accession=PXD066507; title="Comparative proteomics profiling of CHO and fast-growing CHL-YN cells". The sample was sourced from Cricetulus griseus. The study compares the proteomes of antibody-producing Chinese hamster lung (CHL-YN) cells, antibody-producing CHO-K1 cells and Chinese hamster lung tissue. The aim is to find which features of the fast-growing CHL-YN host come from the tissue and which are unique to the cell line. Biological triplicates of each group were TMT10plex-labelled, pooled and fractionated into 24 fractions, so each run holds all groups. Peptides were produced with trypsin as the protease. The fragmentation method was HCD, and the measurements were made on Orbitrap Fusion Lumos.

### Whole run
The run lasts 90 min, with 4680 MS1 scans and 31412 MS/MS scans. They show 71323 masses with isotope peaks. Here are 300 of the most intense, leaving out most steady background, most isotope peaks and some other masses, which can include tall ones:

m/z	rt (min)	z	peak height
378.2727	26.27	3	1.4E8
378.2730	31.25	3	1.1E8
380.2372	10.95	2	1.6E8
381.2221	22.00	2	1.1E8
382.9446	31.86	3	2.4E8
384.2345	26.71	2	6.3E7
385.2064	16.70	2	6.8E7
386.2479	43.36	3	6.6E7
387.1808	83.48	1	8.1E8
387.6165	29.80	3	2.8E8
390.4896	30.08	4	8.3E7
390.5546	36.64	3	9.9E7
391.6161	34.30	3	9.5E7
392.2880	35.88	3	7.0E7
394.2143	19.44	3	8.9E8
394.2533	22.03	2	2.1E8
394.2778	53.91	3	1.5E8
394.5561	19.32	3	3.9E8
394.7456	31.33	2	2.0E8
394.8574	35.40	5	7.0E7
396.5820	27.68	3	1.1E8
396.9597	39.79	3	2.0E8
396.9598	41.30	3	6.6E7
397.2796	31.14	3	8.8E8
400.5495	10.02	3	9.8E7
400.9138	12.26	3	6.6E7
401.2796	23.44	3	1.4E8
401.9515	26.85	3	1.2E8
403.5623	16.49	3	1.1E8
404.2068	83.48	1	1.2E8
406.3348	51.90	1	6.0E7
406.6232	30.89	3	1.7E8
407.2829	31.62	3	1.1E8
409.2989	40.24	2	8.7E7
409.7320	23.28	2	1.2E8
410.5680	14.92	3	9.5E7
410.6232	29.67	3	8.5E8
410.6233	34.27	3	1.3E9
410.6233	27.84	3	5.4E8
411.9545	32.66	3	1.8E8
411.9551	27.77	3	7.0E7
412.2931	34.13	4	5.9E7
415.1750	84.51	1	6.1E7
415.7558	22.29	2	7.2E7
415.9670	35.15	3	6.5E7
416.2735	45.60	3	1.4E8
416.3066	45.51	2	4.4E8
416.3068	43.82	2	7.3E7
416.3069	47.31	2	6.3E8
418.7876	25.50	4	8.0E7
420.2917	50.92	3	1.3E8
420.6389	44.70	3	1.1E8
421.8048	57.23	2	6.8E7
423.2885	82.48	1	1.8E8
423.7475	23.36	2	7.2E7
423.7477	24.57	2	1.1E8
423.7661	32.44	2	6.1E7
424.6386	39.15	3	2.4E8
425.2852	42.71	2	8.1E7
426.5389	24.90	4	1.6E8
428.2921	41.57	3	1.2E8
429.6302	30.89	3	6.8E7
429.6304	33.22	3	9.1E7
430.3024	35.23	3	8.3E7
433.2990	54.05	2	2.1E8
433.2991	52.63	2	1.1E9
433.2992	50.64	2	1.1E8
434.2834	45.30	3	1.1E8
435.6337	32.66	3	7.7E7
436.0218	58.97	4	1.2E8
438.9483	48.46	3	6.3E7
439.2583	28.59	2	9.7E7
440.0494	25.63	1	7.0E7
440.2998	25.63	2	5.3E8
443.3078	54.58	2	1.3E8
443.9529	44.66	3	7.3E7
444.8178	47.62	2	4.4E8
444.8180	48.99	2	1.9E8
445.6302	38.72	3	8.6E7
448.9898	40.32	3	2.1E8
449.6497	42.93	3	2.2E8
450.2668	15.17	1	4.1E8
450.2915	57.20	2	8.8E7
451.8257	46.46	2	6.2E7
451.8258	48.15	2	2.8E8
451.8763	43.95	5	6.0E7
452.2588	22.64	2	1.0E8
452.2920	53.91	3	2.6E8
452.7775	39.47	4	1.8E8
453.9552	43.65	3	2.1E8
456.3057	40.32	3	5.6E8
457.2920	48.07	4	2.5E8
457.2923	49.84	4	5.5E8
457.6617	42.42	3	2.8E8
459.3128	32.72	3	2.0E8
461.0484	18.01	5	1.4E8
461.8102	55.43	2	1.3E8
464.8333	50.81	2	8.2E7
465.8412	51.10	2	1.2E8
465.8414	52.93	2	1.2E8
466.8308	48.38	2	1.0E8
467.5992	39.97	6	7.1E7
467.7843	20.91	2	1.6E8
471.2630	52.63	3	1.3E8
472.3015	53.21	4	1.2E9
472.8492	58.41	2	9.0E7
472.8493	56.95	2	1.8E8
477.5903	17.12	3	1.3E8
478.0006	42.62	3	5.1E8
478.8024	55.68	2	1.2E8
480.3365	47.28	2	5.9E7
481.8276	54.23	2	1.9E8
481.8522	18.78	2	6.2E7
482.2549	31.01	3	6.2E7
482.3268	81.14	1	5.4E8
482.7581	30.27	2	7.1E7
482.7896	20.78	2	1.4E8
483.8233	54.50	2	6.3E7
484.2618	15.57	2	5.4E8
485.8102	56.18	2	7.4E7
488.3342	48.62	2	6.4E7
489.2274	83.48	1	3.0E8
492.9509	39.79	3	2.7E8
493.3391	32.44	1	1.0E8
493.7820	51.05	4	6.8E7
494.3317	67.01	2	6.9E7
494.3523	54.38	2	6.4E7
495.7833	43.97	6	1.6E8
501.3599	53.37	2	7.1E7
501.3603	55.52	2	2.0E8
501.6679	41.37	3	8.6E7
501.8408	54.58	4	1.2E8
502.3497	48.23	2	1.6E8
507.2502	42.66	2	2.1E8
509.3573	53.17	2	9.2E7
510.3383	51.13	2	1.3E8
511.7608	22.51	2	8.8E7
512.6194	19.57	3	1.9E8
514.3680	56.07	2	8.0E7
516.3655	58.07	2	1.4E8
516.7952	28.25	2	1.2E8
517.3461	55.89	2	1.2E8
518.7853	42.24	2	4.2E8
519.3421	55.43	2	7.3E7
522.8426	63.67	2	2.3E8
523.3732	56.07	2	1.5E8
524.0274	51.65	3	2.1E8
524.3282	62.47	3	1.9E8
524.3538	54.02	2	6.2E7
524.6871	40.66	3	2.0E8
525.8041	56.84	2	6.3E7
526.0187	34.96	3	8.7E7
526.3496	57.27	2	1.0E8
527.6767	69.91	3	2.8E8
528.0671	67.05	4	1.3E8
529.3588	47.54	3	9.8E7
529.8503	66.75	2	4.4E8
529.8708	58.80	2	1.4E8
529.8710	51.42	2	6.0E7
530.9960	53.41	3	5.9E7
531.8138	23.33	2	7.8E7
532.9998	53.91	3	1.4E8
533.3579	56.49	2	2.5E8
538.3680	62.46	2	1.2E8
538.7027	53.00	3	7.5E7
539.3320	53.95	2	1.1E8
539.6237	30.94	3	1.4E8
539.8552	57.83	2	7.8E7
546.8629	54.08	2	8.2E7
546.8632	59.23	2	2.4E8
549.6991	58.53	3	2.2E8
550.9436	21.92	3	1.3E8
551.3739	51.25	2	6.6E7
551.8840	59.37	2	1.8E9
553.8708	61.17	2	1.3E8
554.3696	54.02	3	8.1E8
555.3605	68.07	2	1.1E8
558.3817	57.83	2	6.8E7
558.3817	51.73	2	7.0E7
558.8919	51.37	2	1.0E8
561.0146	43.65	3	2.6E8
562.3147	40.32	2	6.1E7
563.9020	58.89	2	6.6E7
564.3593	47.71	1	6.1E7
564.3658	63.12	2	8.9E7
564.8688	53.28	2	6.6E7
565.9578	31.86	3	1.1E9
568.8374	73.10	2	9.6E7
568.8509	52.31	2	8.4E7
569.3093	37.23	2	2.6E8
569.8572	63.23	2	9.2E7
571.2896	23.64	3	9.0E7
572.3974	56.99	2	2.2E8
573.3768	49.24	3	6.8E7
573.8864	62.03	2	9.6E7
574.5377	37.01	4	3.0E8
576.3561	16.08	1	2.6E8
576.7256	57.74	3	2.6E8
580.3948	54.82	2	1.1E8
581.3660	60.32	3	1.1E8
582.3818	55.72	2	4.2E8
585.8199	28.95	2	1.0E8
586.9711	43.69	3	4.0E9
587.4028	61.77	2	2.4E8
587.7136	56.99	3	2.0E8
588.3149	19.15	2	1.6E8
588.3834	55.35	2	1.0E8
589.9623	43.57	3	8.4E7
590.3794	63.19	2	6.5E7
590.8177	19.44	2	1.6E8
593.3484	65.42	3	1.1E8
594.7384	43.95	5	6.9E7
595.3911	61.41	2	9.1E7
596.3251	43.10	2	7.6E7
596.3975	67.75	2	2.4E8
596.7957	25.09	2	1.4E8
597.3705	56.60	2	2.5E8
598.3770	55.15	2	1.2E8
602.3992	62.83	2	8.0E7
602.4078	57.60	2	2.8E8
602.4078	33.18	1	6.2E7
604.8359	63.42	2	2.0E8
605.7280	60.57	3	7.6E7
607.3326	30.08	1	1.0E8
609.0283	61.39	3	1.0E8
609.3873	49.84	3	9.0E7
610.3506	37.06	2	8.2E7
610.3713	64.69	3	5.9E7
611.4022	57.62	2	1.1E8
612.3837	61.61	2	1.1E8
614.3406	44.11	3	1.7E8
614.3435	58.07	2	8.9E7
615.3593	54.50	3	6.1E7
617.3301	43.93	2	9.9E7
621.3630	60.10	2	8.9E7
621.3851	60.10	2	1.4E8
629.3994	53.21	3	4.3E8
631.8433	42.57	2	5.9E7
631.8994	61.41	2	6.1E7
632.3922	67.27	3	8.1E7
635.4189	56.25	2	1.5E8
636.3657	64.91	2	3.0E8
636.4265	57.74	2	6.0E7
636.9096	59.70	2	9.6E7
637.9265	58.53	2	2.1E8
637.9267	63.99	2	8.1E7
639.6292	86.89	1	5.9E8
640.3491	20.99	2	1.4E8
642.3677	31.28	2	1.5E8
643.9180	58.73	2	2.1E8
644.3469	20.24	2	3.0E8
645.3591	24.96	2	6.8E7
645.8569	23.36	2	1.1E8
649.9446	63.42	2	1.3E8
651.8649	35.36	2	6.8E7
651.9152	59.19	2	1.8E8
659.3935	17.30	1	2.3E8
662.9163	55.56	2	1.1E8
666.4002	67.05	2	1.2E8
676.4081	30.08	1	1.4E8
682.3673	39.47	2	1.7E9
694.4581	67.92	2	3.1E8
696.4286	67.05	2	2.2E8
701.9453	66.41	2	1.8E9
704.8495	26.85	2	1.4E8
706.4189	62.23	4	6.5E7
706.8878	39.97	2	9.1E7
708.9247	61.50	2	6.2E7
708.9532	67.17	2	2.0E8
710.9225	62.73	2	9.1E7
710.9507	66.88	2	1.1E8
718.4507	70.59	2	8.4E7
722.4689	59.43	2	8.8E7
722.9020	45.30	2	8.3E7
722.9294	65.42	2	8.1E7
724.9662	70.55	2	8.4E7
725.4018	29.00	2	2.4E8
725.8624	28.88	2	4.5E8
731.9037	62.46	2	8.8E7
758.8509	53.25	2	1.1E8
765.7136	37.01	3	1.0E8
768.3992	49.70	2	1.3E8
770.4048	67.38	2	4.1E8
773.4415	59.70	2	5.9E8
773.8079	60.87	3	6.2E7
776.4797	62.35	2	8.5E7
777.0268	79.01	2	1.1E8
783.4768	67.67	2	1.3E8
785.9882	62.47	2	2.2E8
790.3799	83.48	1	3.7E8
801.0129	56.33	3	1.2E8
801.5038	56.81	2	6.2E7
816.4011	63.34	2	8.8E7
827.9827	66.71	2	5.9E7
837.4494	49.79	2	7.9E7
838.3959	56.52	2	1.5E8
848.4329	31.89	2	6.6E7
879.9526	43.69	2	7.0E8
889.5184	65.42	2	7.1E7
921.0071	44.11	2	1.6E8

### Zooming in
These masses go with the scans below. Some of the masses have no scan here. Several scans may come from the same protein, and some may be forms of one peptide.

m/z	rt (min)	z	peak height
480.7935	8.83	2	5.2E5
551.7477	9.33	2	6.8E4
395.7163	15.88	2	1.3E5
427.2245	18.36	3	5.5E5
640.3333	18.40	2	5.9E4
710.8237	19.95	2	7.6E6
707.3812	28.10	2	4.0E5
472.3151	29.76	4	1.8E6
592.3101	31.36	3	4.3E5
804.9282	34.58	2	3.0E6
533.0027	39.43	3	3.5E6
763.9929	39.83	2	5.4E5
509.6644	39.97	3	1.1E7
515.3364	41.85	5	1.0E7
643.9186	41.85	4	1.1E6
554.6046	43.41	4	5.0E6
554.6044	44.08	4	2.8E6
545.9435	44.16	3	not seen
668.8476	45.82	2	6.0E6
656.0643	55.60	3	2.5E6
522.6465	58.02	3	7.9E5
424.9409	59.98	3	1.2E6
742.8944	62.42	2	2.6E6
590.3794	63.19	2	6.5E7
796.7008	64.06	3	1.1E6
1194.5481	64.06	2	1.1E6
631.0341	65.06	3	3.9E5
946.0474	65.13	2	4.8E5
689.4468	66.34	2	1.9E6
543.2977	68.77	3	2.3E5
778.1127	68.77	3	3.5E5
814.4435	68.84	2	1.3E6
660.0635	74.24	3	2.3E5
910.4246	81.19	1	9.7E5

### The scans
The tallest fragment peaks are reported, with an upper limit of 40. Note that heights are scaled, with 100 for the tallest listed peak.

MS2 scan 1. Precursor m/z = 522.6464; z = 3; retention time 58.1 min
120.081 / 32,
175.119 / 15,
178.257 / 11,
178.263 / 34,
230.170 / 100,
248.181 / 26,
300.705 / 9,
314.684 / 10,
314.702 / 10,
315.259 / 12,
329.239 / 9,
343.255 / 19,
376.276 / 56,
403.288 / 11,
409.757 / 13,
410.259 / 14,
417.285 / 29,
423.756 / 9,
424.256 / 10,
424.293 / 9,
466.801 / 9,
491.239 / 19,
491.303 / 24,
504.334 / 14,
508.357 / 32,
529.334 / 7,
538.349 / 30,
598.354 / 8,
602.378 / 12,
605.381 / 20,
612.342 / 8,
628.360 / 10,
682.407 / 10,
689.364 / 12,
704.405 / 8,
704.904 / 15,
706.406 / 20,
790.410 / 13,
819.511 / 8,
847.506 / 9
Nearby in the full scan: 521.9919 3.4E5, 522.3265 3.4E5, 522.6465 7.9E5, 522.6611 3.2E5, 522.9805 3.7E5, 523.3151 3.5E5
Possible sequences:
  (tmt)-IFK(tmt)IDQMGR 98%
From: Growth hormone-inducible transmembrane protein (Ghitm, G3HLR4)
What each peak is:
  120.081 F immonium
  175.119 y1
  230.170 cleaved tag
  315.259 a1
  343.255 b1
  424.293 b3^2
  491.239 y4
  538.349 b5^2
  602.378 b6^2
  612.342 y8^2

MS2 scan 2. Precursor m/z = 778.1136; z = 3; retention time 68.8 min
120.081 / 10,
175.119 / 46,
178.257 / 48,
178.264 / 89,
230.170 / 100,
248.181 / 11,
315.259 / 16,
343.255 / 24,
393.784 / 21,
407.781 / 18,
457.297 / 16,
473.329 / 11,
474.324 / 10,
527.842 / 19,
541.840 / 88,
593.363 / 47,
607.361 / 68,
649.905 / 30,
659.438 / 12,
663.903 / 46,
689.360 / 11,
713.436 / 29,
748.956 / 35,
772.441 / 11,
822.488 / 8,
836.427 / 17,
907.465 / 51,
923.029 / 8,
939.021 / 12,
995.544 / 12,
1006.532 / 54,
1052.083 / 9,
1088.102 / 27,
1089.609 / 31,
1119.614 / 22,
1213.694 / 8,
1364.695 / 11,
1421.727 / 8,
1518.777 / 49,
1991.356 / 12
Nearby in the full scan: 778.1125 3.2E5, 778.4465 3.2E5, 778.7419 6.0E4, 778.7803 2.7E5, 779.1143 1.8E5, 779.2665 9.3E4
Possible sequences:
  (tmt)-INK(tmt)PGNMIVAFSNLAER 99%
From: Ubiquitin conjugation factor E4 (Ube4a, G3I5R8)
What each peak is:
  120.081 F immonium
  175.119 y1
  230.170 cleaved tag
  315.259 a1
  343.255 b1
  407.781 b3^2
  457.297 b2
  541.840 b6^2
  607.361 b7^2
  663.903 b8^2
  689.360 y6
  713.436 b9^2
  748.956 b10^2
  772.441 prec-NH3^3
  822.488 b11^2
  836.427 y7
  907.465 y8
  923.029 b13^2
  995.544 y16^2
  1006.532 y9
  1119.614 y10
  1364.695 y12
  1421.727 y13
  1518.777 y14

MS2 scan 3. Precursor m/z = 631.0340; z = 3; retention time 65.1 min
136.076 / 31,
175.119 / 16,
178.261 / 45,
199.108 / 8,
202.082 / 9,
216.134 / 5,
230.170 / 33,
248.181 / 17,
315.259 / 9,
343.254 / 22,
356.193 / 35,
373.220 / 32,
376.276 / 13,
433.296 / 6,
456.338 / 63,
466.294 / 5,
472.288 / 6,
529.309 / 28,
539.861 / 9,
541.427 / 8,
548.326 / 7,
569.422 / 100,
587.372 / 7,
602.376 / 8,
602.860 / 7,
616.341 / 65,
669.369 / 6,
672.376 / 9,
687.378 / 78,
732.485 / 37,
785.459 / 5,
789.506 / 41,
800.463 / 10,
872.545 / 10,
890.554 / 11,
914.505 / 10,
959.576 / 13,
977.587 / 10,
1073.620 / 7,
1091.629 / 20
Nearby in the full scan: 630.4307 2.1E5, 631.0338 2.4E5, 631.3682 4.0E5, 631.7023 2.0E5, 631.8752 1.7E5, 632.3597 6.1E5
Possible sequences:
  (tmt)-LLIYGTSNLASGVPTR 99%
From: Ig-like domain-containing protein (A0A8C2M540)
What each peak is:
  136.076 Y immonium
  175.119 y1
  199.108 int(PT)
  202.082 int(SN)
  230.170 cleaved tag
  315.259 a1
  343.254 b1
  356.193 y3-NH3
  373.220 y3
  456.338 b2
  472.288 y4
  529.309 y5
  541.427 a3
  569.422 b3
  616.341 y6
  669.369 y7-H2O
  687.378 y7
  732.485 b4
  789.506 b5
  800.463 y8
  872.545 b6-H2O
  890.554 b6
  914.505 y9
  959.576 b7-H2O
  977.587 b7
  1073.620 b8-H2O
  1091.629 b8

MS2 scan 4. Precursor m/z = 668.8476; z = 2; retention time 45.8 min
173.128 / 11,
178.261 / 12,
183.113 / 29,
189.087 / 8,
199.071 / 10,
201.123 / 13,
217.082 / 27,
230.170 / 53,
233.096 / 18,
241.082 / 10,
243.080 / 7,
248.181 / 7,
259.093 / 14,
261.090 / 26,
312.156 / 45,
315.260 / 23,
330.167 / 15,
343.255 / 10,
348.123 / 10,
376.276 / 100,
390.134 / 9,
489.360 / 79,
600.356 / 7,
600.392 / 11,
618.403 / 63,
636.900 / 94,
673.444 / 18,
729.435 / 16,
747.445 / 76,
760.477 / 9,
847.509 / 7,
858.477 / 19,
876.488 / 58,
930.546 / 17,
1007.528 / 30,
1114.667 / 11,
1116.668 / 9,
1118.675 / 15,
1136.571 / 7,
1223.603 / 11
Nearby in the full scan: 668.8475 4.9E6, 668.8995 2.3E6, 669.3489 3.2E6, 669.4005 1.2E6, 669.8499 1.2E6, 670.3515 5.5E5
Possible sequences:
  ISEMEEELK(tmt) 99%
From: Protein phosphatase 1 regulatory subunit (A0A8C2MD94)
What each peak is:
  173.128 a2
  183.113 b2-H2O
  189.087 int(SE-CO)
  199.071 int(SE-H2O)
  201.123 b2
  217.082 int(SE)
  230.170 cleaved tag
  233.096 int(EM-CO)
  241.082 int(EE-H2O)
  243.080 int(EM-H2O)
  259.093 int(EE)
  261.090 int(EM)
  312.156 b3-H2O
  330.167 b3
  348.123 int(SEM)
  376.276 y1
  390.134 int(EME)
  489.360 y2
  600.392 y3-H2O
  618.403 y3
  729.435 y4-H2O
  747.445 y4
  858.477 y5-H2O
  876.488 y5
  1007.528 y6
  1136.571 y7
  1223.603 y8

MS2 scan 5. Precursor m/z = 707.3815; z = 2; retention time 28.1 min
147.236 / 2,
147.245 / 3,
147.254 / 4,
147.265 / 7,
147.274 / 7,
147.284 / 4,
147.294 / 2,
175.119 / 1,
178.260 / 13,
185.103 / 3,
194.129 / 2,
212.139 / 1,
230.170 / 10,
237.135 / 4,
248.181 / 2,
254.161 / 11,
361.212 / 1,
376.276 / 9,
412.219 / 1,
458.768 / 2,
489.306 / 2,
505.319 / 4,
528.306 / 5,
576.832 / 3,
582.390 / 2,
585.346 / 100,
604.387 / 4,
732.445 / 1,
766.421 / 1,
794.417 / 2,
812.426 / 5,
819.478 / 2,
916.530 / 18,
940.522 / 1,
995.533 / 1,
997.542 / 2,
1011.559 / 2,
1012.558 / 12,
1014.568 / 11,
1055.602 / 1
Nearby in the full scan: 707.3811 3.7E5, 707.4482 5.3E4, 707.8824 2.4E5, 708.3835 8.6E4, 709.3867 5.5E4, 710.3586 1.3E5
Possible sequences:
  (ac)-SDPRPSQVEK(tmt) 95%
From: Signal-induced proliferation-associated 1-like protein 2 isoform X1 (Sipa1l2, A0A9J7JHX3)
What each peak is:
  230.170 cleaved tag
  254.161 int(PR)
  376.276 y1
  412.219 int(PSQV)
  458.768 y6^2
  505.319 y2
  528.306 y7-NH3^2
  576.832 y8-NH3^2
  585.346 y8^2
  604.387 y3
  732.445 y4
  819.478 y5
  916.530 y6
  1055.602 y7-NH3

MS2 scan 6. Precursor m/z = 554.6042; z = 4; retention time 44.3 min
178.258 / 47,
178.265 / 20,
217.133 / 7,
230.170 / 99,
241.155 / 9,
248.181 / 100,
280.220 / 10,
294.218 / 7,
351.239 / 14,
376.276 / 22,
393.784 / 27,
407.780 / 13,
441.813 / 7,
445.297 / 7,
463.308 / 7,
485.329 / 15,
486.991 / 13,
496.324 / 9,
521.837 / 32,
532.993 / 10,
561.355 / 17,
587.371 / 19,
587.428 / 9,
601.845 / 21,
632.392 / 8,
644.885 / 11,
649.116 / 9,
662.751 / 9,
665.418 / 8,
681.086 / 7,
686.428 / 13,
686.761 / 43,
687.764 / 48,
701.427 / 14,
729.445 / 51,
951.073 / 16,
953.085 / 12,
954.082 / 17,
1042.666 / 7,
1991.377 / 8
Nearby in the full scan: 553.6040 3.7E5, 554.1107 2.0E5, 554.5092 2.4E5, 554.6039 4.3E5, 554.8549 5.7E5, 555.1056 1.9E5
Possible sequences:
  (tmt)-K(tmt)NILDSK(tmt)PAANK(tmt) 99%
From: Coronin (Coro1c, G3HI96)
What each peak is:
  230.170 cleaved tag
  294.218 b1^2
  351.239 b2^2
  376.276 y1
  407.780 b3^2
  496.324 b7^3
  521.837 b5^2
  561.355 y3
  587.371 y7^2
  587.428 b1
  632.392 y4
  644.885 y8^2
  701.427 y9^2
  729.445 y5
  1042.666 b5

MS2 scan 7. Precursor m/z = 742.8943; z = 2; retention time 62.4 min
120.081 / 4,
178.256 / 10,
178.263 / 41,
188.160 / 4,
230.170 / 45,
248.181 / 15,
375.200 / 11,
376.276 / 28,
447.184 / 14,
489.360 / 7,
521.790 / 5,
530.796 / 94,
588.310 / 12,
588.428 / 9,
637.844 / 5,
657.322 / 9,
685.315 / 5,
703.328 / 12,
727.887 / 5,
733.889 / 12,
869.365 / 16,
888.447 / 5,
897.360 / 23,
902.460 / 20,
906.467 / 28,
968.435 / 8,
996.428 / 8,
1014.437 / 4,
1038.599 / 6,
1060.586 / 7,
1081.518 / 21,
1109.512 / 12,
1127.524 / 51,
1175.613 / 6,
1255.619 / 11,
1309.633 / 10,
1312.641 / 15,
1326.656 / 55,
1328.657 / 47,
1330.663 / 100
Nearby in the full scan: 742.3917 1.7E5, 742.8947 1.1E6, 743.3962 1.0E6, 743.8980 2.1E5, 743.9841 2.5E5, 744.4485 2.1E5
Possible sequences: no confident match

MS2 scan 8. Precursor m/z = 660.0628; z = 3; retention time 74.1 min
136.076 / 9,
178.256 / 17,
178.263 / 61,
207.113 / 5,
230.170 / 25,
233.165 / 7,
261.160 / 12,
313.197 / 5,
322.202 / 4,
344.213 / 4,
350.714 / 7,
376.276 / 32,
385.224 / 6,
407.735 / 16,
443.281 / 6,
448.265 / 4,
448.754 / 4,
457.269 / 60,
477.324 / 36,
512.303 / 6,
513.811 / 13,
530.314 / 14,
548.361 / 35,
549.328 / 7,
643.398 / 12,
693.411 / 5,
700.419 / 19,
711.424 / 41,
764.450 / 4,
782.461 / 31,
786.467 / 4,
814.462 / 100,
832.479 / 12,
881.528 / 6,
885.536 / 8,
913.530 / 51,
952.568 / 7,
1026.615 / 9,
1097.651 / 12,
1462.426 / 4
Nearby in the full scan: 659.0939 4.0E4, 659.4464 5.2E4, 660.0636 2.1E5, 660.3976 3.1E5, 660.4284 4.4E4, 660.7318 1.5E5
Possible sequences:
  (tmt)-NVSLGNVLAVAYATK(tmt) 99%
From: Dipeptidyl peptidase 3 (H671_3g10129, A0A061IAX6)
What each peak is:
  136.076 Y immonium
  230.170 cleaved tag
  344.213 b1
  376.276 y1
  443.281 b2
  477.324 y2
  512.303 b3-H2O
  530.314 b3
  548.361 y3
  643.398 b4
  693.411 y4-H2O
  700.419 b5
  711.424 y4
  764.450 y5-H2O
  782.461 y5
  786.467 a6
  814.462 b6
  881.528 y6
  885.536 a7
  913.530 b7
  952.568 y7
  1026.615 b8
  1097.651 b9

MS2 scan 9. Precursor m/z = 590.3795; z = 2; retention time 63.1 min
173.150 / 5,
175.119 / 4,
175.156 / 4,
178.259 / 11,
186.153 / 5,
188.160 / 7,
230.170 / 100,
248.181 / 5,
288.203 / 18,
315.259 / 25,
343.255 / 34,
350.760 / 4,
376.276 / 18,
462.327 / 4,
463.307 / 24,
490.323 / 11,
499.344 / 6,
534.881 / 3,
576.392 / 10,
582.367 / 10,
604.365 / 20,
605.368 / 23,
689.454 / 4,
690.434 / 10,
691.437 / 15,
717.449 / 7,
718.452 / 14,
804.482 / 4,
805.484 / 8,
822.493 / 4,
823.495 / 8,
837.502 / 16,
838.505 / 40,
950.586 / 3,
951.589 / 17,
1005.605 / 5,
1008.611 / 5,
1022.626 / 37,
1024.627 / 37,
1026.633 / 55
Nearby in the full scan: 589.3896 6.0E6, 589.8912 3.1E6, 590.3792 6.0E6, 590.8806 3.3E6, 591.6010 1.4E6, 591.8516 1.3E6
Possible sequences:
  (tmt)-IAYLGGK(tmt) 65%
From: Iodothyronine deiodinase (Dio2, A0A9J7HWK6), if the peptide is right
What each peak is:
  230.170 cleaved tag
  315.259 a1
  343.255 b1
  376.276 y1
  490.323 y3
  690.434 b4
  804.482 b6
  837.502 y6

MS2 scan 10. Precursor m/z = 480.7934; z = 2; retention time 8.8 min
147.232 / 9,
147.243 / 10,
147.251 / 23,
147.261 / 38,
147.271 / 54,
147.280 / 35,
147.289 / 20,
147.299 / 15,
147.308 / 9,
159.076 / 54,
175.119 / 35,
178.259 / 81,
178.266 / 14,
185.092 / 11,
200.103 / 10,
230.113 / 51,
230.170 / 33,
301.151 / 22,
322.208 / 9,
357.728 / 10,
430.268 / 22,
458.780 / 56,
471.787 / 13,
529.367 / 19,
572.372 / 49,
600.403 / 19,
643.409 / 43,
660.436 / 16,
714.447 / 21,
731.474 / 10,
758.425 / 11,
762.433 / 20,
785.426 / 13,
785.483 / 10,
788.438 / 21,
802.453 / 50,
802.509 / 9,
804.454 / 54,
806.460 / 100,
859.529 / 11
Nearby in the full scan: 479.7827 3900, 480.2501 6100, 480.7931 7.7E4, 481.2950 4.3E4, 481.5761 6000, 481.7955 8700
Possible sequences:
  TGAAAGK(tmt)R 98%
From: Histone H1.3 (LOC100774468, A0A9J7JEG9)
What each peak is:
  159.076 b2
  175.119 y1
  200.103 int(GAA)
  230.113 b3
  230.170 cleaved tag
  301.151 b4
  322.208 y4-NH3^2
  357.728 y5-NH3^2
  430.268 y7^2
  471.787 prec-H2O^2
  572.372 y3-NH3
  643.409 y4-NH3
  660.436 y4
  714.447 y5-NH3
  731.474 y5
  785.483 y6-NH3
  802.509 y6
  859.529 y7

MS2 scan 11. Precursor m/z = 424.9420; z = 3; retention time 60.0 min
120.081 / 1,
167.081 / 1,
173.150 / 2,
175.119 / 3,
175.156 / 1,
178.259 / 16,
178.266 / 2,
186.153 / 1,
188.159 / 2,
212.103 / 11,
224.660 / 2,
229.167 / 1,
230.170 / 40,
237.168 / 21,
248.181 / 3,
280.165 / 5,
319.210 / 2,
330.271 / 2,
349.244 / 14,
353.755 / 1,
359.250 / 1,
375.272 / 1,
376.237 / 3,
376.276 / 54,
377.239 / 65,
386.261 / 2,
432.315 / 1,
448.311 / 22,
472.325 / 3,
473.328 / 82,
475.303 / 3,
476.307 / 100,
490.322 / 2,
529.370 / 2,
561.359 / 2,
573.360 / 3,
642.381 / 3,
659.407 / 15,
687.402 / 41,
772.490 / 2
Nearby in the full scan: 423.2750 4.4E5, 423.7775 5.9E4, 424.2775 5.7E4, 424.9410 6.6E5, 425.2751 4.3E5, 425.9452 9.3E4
Possible sequences:
  (tmt)-FVPNLPK(tmt) 80%
From: Dipeptidyl peptidase 3 (H671_3g10129, A0A061IAX6), if the peptide is right
What each peak is:
  120.081 F immonium
  212.103 int(PN)
  230.170 cleaved tag
  237.168 y2^2
  349.244 a1
  359.250 y1-NH3
  376.276 y1
  377.239 b1
  448.311 a2
  473.328 y2
  476.307 b2
  573.360 b3
  659.407 a4
  687.402 b4

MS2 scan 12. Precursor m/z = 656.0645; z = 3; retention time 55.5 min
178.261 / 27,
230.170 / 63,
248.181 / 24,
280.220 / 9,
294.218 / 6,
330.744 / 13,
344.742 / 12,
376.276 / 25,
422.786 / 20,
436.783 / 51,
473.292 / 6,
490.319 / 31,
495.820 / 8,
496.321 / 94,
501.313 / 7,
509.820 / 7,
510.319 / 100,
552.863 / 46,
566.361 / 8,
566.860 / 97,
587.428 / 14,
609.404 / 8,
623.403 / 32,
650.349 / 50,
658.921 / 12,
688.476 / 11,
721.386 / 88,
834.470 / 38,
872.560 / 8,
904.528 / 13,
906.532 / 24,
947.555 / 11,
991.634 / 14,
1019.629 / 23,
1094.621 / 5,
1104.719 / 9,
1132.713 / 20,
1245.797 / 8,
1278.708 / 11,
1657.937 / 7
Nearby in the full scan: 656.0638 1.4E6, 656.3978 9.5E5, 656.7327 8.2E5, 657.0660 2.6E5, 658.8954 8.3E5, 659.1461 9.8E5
Possible sequences:
  (tmt)-K(tmt)TPSFLIAC(cam)NK(tmt) 99%
From: Signal recognition particle receptor subunit beta (LOC100767241, A0A9J7JXU9)
What each peak is:
  230.170 cleaved tag
  294.218 b1^2
  344.742 b2^2
  376.276 y1
  436.783 b4^2
  473.292 y2-NH3
  490.319 y2
  501.313 b5-H2O^2
  510.319 b5^2
  566.860 b6^2
  587.428 b1
  623.403 b7^2
  650.349 y3
  658.921 b8^2
  688.476 b2
  721.386 y4
  834.470 y5
  872.560 b4
  947.555 y6
  991.634 a5
  1019.629 b5
  1094.621 y7
  1104.719 a6
  1132.713 b6
  1245.797 b7
  1278.708 y9

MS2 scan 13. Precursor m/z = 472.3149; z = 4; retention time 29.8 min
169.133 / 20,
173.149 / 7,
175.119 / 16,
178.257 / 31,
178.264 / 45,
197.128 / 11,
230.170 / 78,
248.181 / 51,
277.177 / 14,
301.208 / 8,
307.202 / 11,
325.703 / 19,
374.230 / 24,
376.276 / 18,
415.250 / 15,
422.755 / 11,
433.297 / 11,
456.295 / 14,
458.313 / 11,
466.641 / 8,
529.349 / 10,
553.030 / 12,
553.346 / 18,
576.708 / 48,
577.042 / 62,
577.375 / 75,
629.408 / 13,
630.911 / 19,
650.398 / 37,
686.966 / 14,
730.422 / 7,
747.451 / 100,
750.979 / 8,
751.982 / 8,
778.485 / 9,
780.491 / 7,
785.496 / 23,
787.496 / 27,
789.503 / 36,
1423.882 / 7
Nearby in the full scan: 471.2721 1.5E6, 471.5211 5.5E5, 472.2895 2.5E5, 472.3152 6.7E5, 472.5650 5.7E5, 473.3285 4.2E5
Possible sequences:
  (tmt)-ANVGAGK(tmt)K(tmt)PK(tmt) 90%
From: 40S ribosomal protein S24 (H671_1g3734, A0A061IJN5)
What each peak is:
  230.170 cleaved tag
  301.208 b1
  376.276 y1
  415.250 b2
  458.313 y7^3
  529.349 y9^3
  686.966 y7^2

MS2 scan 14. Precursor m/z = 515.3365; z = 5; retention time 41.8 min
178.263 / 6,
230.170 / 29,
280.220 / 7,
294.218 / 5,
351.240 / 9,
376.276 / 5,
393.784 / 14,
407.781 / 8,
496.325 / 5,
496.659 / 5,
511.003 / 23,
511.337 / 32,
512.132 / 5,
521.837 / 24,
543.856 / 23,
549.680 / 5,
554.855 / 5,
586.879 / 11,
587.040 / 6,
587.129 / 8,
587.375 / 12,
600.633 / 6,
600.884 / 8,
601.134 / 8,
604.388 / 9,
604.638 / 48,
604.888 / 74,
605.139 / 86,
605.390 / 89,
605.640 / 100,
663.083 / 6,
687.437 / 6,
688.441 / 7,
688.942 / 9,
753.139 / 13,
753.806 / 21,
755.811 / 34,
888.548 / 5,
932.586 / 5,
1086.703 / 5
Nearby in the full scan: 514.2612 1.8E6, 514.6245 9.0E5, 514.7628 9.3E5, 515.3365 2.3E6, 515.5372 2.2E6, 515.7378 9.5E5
Against scan 6, the neutral mass is about 357.26 Da heavier. Shared peaks include that scan's b1^2, b2^2, b3^2, b5^2, b7^3 and y1. Shifted by that mass: that scan's y5 to 1086.703 (y6 here).
Possible sequences:
  (tmt)-K(tmt)NILDSK(tmt)PAANK(tmt)K(tmt) 90%
From: Coronin (Coro1c, G3HI96)
What each peak is:
  230.170 cleaved tag
  294.218 b1^2
  351.240 b2^2
  376.276 y1
  407.781 b3^2
  496.325 b7^3
  496.659 b7^3 13C
  511.003 y8^3
  511.337 y8^3 13C
  521.837 b5^2
  543.856 y6^2
  587.040 y10^3
  587.375 y10^3 13C
  1086.703 y6

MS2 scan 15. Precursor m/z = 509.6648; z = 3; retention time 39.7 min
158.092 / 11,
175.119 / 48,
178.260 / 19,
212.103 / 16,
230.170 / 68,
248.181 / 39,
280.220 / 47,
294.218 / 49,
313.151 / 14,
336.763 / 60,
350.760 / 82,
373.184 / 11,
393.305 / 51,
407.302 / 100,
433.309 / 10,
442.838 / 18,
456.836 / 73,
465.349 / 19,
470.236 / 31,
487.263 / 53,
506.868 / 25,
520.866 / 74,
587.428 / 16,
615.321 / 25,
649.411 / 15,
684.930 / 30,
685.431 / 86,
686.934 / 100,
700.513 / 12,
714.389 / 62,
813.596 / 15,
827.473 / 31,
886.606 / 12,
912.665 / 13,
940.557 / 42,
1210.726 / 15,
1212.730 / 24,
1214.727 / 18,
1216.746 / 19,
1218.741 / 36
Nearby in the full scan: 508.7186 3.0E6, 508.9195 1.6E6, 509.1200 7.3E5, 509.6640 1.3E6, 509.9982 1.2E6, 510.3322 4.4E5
Possible sequences:
  (tmt)-K(tmt)LIVQPNTR 99%
From: Dipeptidyl peptidase 3 (H671_3g10129, A0A061IAX6)
What each peak is:
  158.092 y1-NH3
  175.119 y1
  212.103 int(PN)
  230.170 cleaved tag
  294.218 b1^2
  313.151 int(PNT)
  350.760 b2^2
  373.184 y3-NH3
  407.302 b3^2
  456.836 b4^2
  470.236 y4-NH3
  487.263 y4
  520.866 b5^2
  587.428 b1
  615.321 y5
  700.513 b2
  714.389 y6
  813.596 b3
  827.473 y7
  912.665 b4
  940.557 y8

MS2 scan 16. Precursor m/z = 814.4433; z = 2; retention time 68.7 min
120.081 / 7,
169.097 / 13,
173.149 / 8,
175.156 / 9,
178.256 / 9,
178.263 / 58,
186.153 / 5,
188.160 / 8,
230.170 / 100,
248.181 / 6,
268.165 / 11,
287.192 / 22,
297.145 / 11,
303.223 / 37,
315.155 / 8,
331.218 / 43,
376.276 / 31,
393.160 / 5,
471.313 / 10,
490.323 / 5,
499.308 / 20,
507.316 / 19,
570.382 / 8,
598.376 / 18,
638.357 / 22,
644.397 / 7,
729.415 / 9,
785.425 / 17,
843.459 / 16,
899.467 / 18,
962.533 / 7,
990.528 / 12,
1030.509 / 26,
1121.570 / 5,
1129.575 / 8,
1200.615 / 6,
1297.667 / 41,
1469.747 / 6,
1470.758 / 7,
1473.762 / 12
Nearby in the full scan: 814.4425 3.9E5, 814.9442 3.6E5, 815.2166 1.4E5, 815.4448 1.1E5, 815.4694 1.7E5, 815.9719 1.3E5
Possible sequences:
  (tmt)-TPAVMNFMMK(tmt) 99%
From: Growth hormone-inducible transmembrane protein (Ghitm, G3HLR4)
What each peak is:
  120.081 F immonium
  169.097 int(PA)
  230.170 cleaved tag
  268.165 int(PAV)
  303.223 a1
  331.218 b1
  376.276 y1
  393.160 int(MNF)
  471.313 a3
  499.308 b3
  507.316 y2
  570.382 a4
  598.376 b4
  638.357 y3
  729.415 b5
  785.425 y4
  843.459 b6
  899.467 y5
  962.533 a7
  990.528 b7
  1030.509 y6
  1121.570 b8
  1129.575 y7
  1200.615 y8
  1297.667 y9

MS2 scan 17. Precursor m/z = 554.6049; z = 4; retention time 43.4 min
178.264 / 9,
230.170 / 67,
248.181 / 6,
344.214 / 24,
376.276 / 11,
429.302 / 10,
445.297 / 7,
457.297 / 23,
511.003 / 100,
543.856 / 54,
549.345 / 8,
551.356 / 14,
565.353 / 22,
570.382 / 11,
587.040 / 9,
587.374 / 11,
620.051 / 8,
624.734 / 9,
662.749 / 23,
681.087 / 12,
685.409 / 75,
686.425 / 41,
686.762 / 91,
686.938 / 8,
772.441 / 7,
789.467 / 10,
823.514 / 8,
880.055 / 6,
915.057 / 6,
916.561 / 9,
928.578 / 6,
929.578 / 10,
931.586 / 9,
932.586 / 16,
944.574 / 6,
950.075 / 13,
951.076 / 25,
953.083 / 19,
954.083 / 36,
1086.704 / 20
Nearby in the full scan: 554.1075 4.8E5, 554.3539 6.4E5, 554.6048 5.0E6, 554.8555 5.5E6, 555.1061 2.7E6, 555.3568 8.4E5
Compared with scan 14, this peptide measures about 357.26 Da lighter. Shared peaks include scan 14's y1, y6, y6^2, y8^3 and y10^3.
Possible sequences:
  (tmt)-NILDSK(tmt)PAANK(tmt)K(tmt) 99%
From: Coronin (Coro1c, G3HI96)
What each peak is:
  230.170 cleaved tag
  344.214 b1
  376.276 y1
  429.302 a2
  445.297 int(SK(tmt))
  457.297 b2
  511.003 y8^3
  543.856 y6^2
  549.345 y9^3
  565.353 b6^2
  570.382 b3
  587.040 y10^3
  587.374 y10^3 13C
  624.734 y11^3
  685.409 b4
  772.441 b5
  823.514 y9^2
  880.055 y10^2
  1086.704 y6

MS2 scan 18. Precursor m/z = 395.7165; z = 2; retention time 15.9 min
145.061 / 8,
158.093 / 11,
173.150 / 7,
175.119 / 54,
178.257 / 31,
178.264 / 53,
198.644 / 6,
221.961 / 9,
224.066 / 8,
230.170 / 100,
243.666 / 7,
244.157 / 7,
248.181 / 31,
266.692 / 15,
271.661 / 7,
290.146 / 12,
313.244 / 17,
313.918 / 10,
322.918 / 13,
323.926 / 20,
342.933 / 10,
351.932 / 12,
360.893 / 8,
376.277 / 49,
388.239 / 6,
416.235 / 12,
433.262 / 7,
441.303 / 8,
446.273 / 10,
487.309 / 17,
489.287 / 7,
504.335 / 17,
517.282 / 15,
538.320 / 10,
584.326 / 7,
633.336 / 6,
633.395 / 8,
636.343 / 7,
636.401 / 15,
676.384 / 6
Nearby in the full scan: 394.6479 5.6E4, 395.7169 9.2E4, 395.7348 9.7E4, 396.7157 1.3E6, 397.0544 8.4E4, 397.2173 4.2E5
Possible sequences: no reliable match

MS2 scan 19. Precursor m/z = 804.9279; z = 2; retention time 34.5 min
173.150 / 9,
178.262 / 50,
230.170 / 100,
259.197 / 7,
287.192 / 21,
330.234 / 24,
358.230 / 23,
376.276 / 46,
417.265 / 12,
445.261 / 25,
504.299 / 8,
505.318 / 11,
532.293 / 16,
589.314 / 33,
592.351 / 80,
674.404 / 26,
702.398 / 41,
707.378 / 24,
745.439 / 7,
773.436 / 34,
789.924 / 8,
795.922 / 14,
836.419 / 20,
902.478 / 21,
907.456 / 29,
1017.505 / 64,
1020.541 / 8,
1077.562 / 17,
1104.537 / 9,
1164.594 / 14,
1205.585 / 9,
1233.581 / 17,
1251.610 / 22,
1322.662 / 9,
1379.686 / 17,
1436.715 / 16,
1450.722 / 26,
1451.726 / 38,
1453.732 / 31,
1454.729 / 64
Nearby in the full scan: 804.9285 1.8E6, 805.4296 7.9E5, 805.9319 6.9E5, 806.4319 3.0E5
Possible sequences:
  (tmt)-GASSGLAEDSEK(tmt) 99%
From: Neuron navigator 3 (A0A8C2MYA2)
What each peak is:
  230.170 cleaved tag
  259.197 a1
  287.192 b1
  330.234 a2
  358.230 b2
  376.276 y1
  417.265 a3
  445.261 b3
  504.299 a4
  505.318 y2
  532.293 b4
  589.314 b5
  592.351 y3
  674.404 a6
  702.398 b6
  707.378 y4
  745.439 a7
  773.436 b7
  795.922 prec-H2O^2
  836.419 y5
  902.478 b8
  907.456 y6
  1017.505 b9
  1020.541 y7
  1077.562 y8
  1104.537 b10
  1164.594 y9
  1205.585 a11
  1233.581 b11
  1322.662 y11

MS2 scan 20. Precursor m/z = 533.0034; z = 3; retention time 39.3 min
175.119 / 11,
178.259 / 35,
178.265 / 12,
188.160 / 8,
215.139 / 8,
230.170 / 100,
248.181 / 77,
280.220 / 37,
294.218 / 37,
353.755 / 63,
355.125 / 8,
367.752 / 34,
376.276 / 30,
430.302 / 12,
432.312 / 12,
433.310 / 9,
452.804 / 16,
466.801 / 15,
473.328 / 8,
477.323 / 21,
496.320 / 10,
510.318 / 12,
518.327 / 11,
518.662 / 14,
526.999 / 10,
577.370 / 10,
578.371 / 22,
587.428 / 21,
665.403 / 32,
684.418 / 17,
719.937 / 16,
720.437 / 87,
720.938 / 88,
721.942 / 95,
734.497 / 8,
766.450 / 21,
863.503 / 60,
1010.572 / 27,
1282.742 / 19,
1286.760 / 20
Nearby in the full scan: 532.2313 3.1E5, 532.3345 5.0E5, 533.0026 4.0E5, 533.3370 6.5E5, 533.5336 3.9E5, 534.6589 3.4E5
Possible sequences:
  (tmt)-K(tmt)FPTSTTK(tmt) 99%
From: Protein phosphatase 1 regulatory subunit (A0A8C2MD94)
What each peak is:
  230.170 cleaved tag
  294.218 b1^2
  367.752 b2^2
  376.276 y1
  466.801 b4^2
  477.323 y2
  510.318 b5^2
  526.999 prec-H2O^3
  578.371 y3
  587.428 b1
  665.403 y4
  734.497 b2
  766.450 y5
  863.503 y6
  1010.572 y7

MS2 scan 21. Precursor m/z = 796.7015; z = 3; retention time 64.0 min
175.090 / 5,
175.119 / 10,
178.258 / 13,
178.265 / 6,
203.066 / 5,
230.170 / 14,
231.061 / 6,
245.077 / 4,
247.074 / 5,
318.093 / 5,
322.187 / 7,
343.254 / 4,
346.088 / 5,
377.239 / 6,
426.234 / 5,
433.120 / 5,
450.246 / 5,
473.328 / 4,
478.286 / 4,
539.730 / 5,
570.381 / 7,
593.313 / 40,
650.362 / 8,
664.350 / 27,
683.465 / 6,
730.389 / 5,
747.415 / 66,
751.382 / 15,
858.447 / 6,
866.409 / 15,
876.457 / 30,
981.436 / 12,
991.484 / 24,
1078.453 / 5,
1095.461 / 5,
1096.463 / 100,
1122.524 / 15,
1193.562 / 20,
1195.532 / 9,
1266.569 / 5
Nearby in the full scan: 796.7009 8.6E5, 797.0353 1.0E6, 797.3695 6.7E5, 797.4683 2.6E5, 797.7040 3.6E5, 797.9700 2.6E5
Possible sequences:
  (tmt)-FTDASDDDVAMDEPSLQFR 99%
From: FERM domain-containing protein 8 (LOC100768591, A0A9J7JLL3)
What each peak is:
  175.119 y1
  203.066 int(SD)
  230.170 cleaved tag
  231.061 int(DD)
  245.077 int(DE)
  247.074 int(MD)
  318.093 int(SDD)
  322.187 y2
  346.088 int(DDD)
  377.239 b1
  426.234 int(PSLQ)
  433.120 int(SDDD)
  450.246 y3
  478.286 b2
  593.313 b3
  650.362 y5
  664.350 b4
  730.389 y6-NH3
  747.415 y6
  751.382 b5
  858.447 y7-H2O
  866.409 b6
  876.457 y7
  981.436 b7
  991.484 y8
  1078.453 b8-H2O
  1096.463 b8
  1122.524 y9
  1193.562 y10
  1195.532 b9
  1266.569 b10

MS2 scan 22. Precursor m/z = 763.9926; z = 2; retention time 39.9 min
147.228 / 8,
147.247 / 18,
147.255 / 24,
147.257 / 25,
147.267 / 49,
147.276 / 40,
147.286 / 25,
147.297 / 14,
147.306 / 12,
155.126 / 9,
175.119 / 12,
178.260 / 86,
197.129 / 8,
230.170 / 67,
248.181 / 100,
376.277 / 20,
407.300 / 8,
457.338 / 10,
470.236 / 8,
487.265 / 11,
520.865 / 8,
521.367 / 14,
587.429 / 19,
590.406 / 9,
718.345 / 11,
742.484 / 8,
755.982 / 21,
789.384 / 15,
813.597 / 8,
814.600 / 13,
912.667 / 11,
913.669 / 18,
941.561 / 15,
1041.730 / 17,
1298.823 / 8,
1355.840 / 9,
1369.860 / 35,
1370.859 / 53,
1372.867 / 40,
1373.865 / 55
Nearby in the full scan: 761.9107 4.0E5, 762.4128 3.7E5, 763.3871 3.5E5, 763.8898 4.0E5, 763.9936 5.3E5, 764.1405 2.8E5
Same neutral mass as scan 15, at another charge and at about the same time. The peaks in common include that scan's b1, b3, b4, b5^2, y1 and y4.
Possible sequences:
  (tmt)-K(tmt)LIVQPNTR 90%
From: Dipeptidyl peptidase 3 (H671_3g10129, A0A061IAX6)
What each peak is:
  175.119 y1
  230.170 cleaved tag
  470.236 y4-NH3
  487.265 y4
  520.865 b5^2
  587.429 b1
  813.597 b3
  912.667 b4

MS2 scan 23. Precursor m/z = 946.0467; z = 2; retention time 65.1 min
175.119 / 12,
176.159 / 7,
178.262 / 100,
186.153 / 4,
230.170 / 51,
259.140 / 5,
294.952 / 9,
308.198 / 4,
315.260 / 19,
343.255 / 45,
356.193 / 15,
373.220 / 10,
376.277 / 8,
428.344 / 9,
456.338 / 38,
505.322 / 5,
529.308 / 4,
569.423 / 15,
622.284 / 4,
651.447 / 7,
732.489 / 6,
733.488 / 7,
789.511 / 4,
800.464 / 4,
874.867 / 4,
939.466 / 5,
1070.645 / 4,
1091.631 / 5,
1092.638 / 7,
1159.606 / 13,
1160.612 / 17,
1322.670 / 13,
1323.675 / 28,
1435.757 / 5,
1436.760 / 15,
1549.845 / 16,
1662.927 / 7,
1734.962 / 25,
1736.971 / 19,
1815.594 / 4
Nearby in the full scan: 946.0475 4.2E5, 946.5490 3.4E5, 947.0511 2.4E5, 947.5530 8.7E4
Same neutral mass as scan 3, in a different charge state and at about the same time. Shared peaks include scan 3's b3, b4, b5, b8, y1, y3, y5 and y8.
Possible sequences:
  (tmt)-LLIYGTSNLASGVPTR 99%
From: Ig-like domain-containing protein (A0A8C2M540)
What each peak is:
  175.119 y1
  230.170 cleaved tag
  259.140 y2-NH3
  315.260 a1
  343.255 b1
  356.193 y3-NH3
  373.220 y3
  428.344 a2
  456.338 b2
  529.308 y5
  569.423 b3
  732.489 b4
  789.511 b5
  800.464 y8
  1091.631 b8
  1092.638 b8 13C
  1159.606 y12
  1160.612 y12 13C
  1322.670 y13
  1435.757 y14

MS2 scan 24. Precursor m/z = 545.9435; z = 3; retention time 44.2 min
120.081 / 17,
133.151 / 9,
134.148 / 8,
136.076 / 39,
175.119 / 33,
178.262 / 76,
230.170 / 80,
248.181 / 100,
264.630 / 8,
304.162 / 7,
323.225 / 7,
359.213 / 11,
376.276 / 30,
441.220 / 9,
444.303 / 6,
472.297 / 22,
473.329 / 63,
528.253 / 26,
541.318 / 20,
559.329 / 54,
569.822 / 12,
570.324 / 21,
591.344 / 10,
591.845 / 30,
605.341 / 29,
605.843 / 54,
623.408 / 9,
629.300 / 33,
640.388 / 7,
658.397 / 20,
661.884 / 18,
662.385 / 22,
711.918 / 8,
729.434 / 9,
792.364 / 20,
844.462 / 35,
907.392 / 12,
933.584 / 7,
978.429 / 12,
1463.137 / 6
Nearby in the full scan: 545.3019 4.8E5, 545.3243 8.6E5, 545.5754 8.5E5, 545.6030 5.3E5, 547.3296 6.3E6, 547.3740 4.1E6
Possible sequences:
  (tmt)-EISVADYTSHER 99%
From: 85/88 kDa calcium-independent phospholipase A2 (PLA2G6, A0A3L7I2I8)
What each peak is:
  136.076 Y immonium
  175.119 y1
  230.170 cleaved tag
  264.630 y4^2
  304.162 y2
  359.213 b1
  441.220 y3
  444.303 a2
  472.297 b2
  528.253 y4
  541.318 b3-H2O
  559.329 b3
  629.300 y5
  640.388 b4-H2O
  658.397 b4
  729.434 b5
  792.364 y6
  844.462 b6
  907.392 y7
  978.429 y8

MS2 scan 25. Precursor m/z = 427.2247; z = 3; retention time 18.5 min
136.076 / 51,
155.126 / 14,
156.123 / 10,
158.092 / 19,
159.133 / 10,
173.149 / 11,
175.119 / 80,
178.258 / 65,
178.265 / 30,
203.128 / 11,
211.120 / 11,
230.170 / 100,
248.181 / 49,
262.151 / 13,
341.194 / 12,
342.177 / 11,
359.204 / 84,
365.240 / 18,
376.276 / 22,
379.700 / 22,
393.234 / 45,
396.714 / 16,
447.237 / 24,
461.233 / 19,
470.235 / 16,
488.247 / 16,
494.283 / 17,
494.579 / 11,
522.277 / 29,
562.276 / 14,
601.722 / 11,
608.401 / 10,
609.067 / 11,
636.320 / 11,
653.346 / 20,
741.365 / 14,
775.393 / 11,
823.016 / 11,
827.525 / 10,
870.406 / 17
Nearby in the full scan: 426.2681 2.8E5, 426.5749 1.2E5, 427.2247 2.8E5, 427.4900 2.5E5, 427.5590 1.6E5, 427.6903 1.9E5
Possible sequences:
  (tmt)-YENREPSR 99%
From: SH3 domain-containing kinase-binding protein 1 (H671_xg20512, A0A061HZT7)
What each peak is:
  136.076 Y immonium
  158.092 y1-NH3
  175.119 y1
  230.170 cleaved tag
  262.151 y2
  341.194 y3-H2O
  342.177 y3-NH3
  359.204 y3
  365.240 a1
  379.700 y6^2
  393.234 b1
  396.714 b4^2
  461.233 b5^2
  470.235 y4-H2O
  488.247 y4
  494.283 a2
  522.277 b2
  636.320 b3
  741.365 y6-NH3
  775.393 b4-NH3
  870.406 y7-NH3

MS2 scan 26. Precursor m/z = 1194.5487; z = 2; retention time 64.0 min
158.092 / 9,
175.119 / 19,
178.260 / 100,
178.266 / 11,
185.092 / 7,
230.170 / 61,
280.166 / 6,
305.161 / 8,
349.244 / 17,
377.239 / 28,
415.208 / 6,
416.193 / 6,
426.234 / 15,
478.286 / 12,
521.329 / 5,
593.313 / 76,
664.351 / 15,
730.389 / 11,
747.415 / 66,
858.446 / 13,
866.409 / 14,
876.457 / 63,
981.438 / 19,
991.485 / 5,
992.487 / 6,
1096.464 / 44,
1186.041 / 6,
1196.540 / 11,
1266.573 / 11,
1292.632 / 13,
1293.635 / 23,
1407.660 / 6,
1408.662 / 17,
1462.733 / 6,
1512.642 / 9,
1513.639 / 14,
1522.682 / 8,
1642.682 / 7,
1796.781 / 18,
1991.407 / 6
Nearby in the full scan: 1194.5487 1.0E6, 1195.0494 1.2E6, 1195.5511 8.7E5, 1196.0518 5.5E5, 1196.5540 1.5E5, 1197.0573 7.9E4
The same neutral mass as scan 21, at another charge and at about the same time. Shared peaks include scan 21's b6, b7, b8, b10, y1, y6, y7 and y8.
Possible sequences:
  (tmt)-FTDASDDDVAMDEPSLQFR 99%
From: FERM domain-containing protein 8 (LOC100768591, A0A9J7JLL3)
What each peak is:
  158.092 y1-NH3
  175.119 y1
  185.092 int(PS)
  230.170 cleaved tag
  305.161 y2-NH3
  349.244 a1
  377.239 b1
  426.234 int(PSLQ)
  478.286 b2
  593.313 b3
  664.351 b4
  730.389 y6-NH3
  747.415 y6
  858.446 y7-H2O
  866.409 b6
  876.457 y7
  981.438 b7
  991.485 y8
  992.487 y8 13C
  1096.464 b8
  1186.041 prec-NH3^2
  1266.573 b10
  1292.632 y11
  1407.660 y12
  1512.642 b12
  1513.639 b12 13C
  1522.682 y13

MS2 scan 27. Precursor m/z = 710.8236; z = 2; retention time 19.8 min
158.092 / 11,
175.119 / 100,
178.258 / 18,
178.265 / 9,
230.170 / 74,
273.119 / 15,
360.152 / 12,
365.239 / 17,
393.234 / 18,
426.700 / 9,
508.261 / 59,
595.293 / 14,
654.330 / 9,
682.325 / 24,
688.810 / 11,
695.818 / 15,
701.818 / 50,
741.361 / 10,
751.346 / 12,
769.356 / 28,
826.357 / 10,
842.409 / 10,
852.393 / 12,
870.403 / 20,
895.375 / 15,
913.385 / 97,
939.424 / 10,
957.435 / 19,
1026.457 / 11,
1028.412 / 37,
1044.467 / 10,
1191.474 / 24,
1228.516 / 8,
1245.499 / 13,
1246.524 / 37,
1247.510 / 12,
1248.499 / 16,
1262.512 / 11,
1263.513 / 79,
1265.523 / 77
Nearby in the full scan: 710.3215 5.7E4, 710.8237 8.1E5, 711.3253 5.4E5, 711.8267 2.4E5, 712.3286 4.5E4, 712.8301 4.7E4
Possible sequences:
  (tmt)-YDSSSTSSSDR 99%
From: Protein phosphatase 1 regulatory subunit (A0A8C2MD94)
What each peak is:
  158.092 y1-NH3
  175.119 y1
  230.170 cleaved tag
  273.119 y2-NH3
  360.152 y3-NH3
  365.239 a1
  393.234 b1
  508.261 b2
  595.293 b3
  654.330 a4
  682.325 b4
  701.818 prec-H2O^2
  741.361 a5
  751.346 b5-H2O
  769.356 b5
  826.357 y8
  842.409 a6
  852.393 b6-H2O
  870.403 b6
  895.375 y9-H2O
  913.385 y9
  939.424 b7-H2O
  957.435 b7
  1026.457 b8-H2O
  1028.412 y10
  1044.467 b8
  1228.516 b10-H2O
  1246.524 b10

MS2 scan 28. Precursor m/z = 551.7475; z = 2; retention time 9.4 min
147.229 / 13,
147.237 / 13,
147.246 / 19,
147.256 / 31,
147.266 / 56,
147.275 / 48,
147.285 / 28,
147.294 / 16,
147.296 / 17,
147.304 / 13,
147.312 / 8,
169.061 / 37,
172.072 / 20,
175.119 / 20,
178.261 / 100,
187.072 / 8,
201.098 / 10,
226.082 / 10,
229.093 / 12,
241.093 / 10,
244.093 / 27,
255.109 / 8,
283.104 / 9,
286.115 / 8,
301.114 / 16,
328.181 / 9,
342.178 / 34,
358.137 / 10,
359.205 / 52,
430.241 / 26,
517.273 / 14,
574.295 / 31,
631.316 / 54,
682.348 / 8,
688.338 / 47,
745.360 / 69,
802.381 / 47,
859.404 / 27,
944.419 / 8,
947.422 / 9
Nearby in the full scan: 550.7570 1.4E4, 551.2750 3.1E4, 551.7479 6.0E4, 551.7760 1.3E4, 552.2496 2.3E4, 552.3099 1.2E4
Possible sequences:
  (ac)-SGGGGGGGGSAPSR 99%
From: DENN domain containing 5A (Dennd5a, A0A8C2QMR4)
What each peak is:
  169.061 b2-H2O
  172.072 int(GGG)
  175.119 y1
  187.072 b2
  226.082 b3-H2O
  229.093 int(GGGG)
  244.093 b3
  283.104 b4-H2O
  301.114 b4
  342.178 y3-NH3
  358.137 b5
  359.205 y3
  430.241 y4
  517.273 y5
  574.295 y6
  631.316 y7
  688.338 y8
  745.360 y9
  802.381 y10
  859.404 y11

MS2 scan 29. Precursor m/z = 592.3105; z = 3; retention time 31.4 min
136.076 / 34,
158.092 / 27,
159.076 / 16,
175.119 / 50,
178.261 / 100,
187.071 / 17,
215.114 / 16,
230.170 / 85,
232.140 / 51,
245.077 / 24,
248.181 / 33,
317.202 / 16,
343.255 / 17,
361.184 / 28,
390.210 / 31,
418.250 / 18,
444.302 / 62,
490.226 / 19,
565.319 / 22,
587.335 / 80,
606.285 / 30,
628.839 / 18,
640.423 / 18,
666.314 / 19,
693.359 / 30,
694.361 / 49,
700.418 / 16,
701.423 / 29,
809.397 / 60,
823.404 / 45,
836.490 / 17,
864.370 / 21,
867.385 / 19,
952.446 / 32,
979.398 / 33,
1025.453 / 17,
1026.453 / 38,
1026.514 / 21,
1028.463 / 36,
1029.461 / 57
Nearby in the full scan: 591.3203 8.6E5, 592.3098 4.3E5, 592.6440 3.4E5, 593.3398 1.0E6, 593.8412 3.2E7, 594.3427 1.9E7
Possible sequences:
  (tmt)-LTPVRDEESESQR 99%
From: Protein phosphatase 1 regulatory subunit (A0A8C2MD94)
What each peak is:
  158.092 y1-NH3
  175.119 y1
  230.170 cleaved tag
  343.255 b1
  390.210 y3
  444.302 b2
  606.285 y5
  628.839 b9^2
  640.423 b4
  666.314 y11^2
  693.359 b10^2
  864.370 y7
  979.398 y8

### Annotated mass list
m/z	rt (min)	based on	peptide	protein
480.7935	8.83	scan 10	TGAAAGK(tmt)R	Histone H1.3 (A0A9J7JEG9)
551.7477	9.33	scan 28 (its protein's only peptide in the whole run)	(ac)-SGGGGGGGGSAPSR	Dennd5a (rests on one peptide)
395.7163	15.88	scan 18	unlabelled	-
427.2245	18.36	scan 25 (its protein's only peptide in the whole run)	(tmt)-YENREPSR	SH3 domain-containing kinase-binding protein 1 (A0A061HZT7) (rests on one peptide)
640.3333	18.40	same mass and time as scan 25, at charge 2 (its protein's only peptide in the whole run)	(tmt)-YENREPSR	SH3 domain-containing kinase-binding protein 1 (A0A061HZT7) (rests on one peptide)
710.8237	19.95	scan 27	(tmt)-YDSSSTSSSDR	Protein phosphatase 1 regulatory subunit (A0A8C2MD94)
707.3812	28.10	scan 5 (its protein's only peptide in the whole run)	(ac)-SDPRPSQVEK(tmt)	Sipa1l2 (rests on one peptide)
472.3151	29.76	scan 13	(tmt)-ANVGAGK(tmt)K(tmt)PK(tmt)	40S ribosomal protein S24 (A0A061IJN5)
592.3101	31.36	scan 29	(tmt)-LTPVRDEESESQR	Protein phosphatase 1 regulatory subunit (A0A8C2MD94)
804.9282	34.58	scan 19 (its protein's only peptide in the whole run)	(tmt)-GASSGLAEDSEK(tmt)	Neuron navigator 3 (A0A8C2MYA2) (rests on one peptide)
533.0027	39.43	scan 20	(tmt)-K(tmt)FPTSTTK(tmt)	Protein phosphatase 1 regulatory subunit (A0A8C2MD94)
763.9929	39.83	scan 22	(tmt)-K(tmt)LIVQPNTR	Dipeptidyl peptidase 3 (A0A061IAX6)
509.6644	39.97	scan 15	(tmt)-K(tmt)LIVQPNTR	Dipeptidyl peptidase 3 (A0A061IAX6)
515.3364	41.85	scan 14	(tmt)-K(tmt)NILDSK(tmt)PAANK(tmt)K(tmt)	Coro1c
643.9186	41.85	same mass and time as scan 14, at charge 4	(tmt)-K(tmt)NILDSK(tmt)PAANK(tmt)K(tmt)	Coro1c
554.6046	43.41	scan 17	(tmt)-NILDSK(tmt)PAANK(tmt)K(tmt)	Coro1c
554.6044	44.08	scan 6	(tmt)-K(tmt)NILDSK(tmt)PAANK(tmt)	Coro1c
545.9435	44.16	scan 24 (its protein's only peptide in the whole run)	(tmt)-EISVADYTSHER	PLA2G6 (rests on one peptide)
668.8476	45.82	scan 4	ISEMEEELK(tmt)	Protein phosphatase 1 regulatory subunit (A0A8C2MD94)
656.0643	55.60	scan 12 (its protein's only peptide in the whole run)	(tmt)-K(tmt)TPSFLIAC(cam)NK(tmt)	Signal recognition particle receptor subunit beta (A0A9J7JXU9) (rests on one peptide)
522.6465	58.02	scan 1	(tmt)-IFK(tmt)IDQMGR	Ghitm
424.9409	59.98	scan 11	(tmt)-FVPNLPK(tmt) (uncertain)	Dipeptidyl peptidase 3 (A0A061IAX6), if the peptide is right
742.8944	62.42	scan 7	unlabelled	-
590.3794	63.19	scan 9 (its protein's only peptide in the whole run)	(tmt)-IAYLGGK(tmt) (uncertain)	Dio2, if the peptide is right (rests on one peptide)
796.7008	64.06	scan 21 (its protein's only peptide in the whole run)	(tmt)-FTDASDDDVAMDEPSLQFR	FERM domain-containing protein 8 (A0A9J7JLL3) (rests on one peptide)
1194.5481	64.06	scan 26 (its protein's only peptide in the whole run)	(tmt)-FTDASDDDVAMDEPSLQFR	FERM domain-containing protein 8 (A0A9J7JLL3) (rests on one peptide)
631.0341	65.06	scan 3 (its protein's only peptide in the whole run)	(tmt)-LLIYGTSNLASGVPTR	Ig-like domain-containing protein (A0A8C2M540) (rests on one peptide)
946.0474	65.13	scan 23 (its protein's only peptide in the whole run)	(tmt)-LLIYGTSNLASGVPTR	Ig-like domain-containing protein (A0A8C2M540) (rests on one peptide)
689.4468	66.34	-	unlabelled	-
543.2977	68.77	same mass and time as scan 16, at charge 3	(tmt)-TPAVMNFMMK(tmt)	Ghitm
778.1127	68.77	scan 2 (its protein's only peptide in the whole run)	(tmt)-INK(tmt)PGNMIVAFSNLAER	Ube4a (rests on one peptide)
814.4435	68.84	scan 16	(tmt)-TPAVMNFMMK(tmt)	Ghitm
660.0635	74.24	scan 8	(tmt)-NVSLGNVLAVAYATK(tmt)	Dipeptidyl peptidase 3 (A0A061IAX6)
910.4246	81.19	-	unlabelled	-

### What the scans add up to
- Scans 1 and 16: 2 peptides of Growth hormone-inducible transmembrane protein (Ghitm, G3HLR4). These scans cover residues 74-82 and 148-157 of its 345 residues.
- Scans 4, 20, 27 and 29: 4 peptides of Protein phosphatase 1 regulatory subunit (A0A8C2MD94). These scans cover residues 413-420, 670-682, 891-901 and 995-1003 of its 1031 residues.
- Scans 6, 14 and 17: 3 peptides of Coronin (Coro1c, G3HI96). These scans cover residues 407-419 of its 474 residues.
- Scans 8, 15 and 22: 2 peptides of Dipeptidyl peptidase 3 (H671_3g10129, A0A061IAX6). These scans cover residues 431-445 and 695-703 of its 763 residues. Scan 11 may belong here too.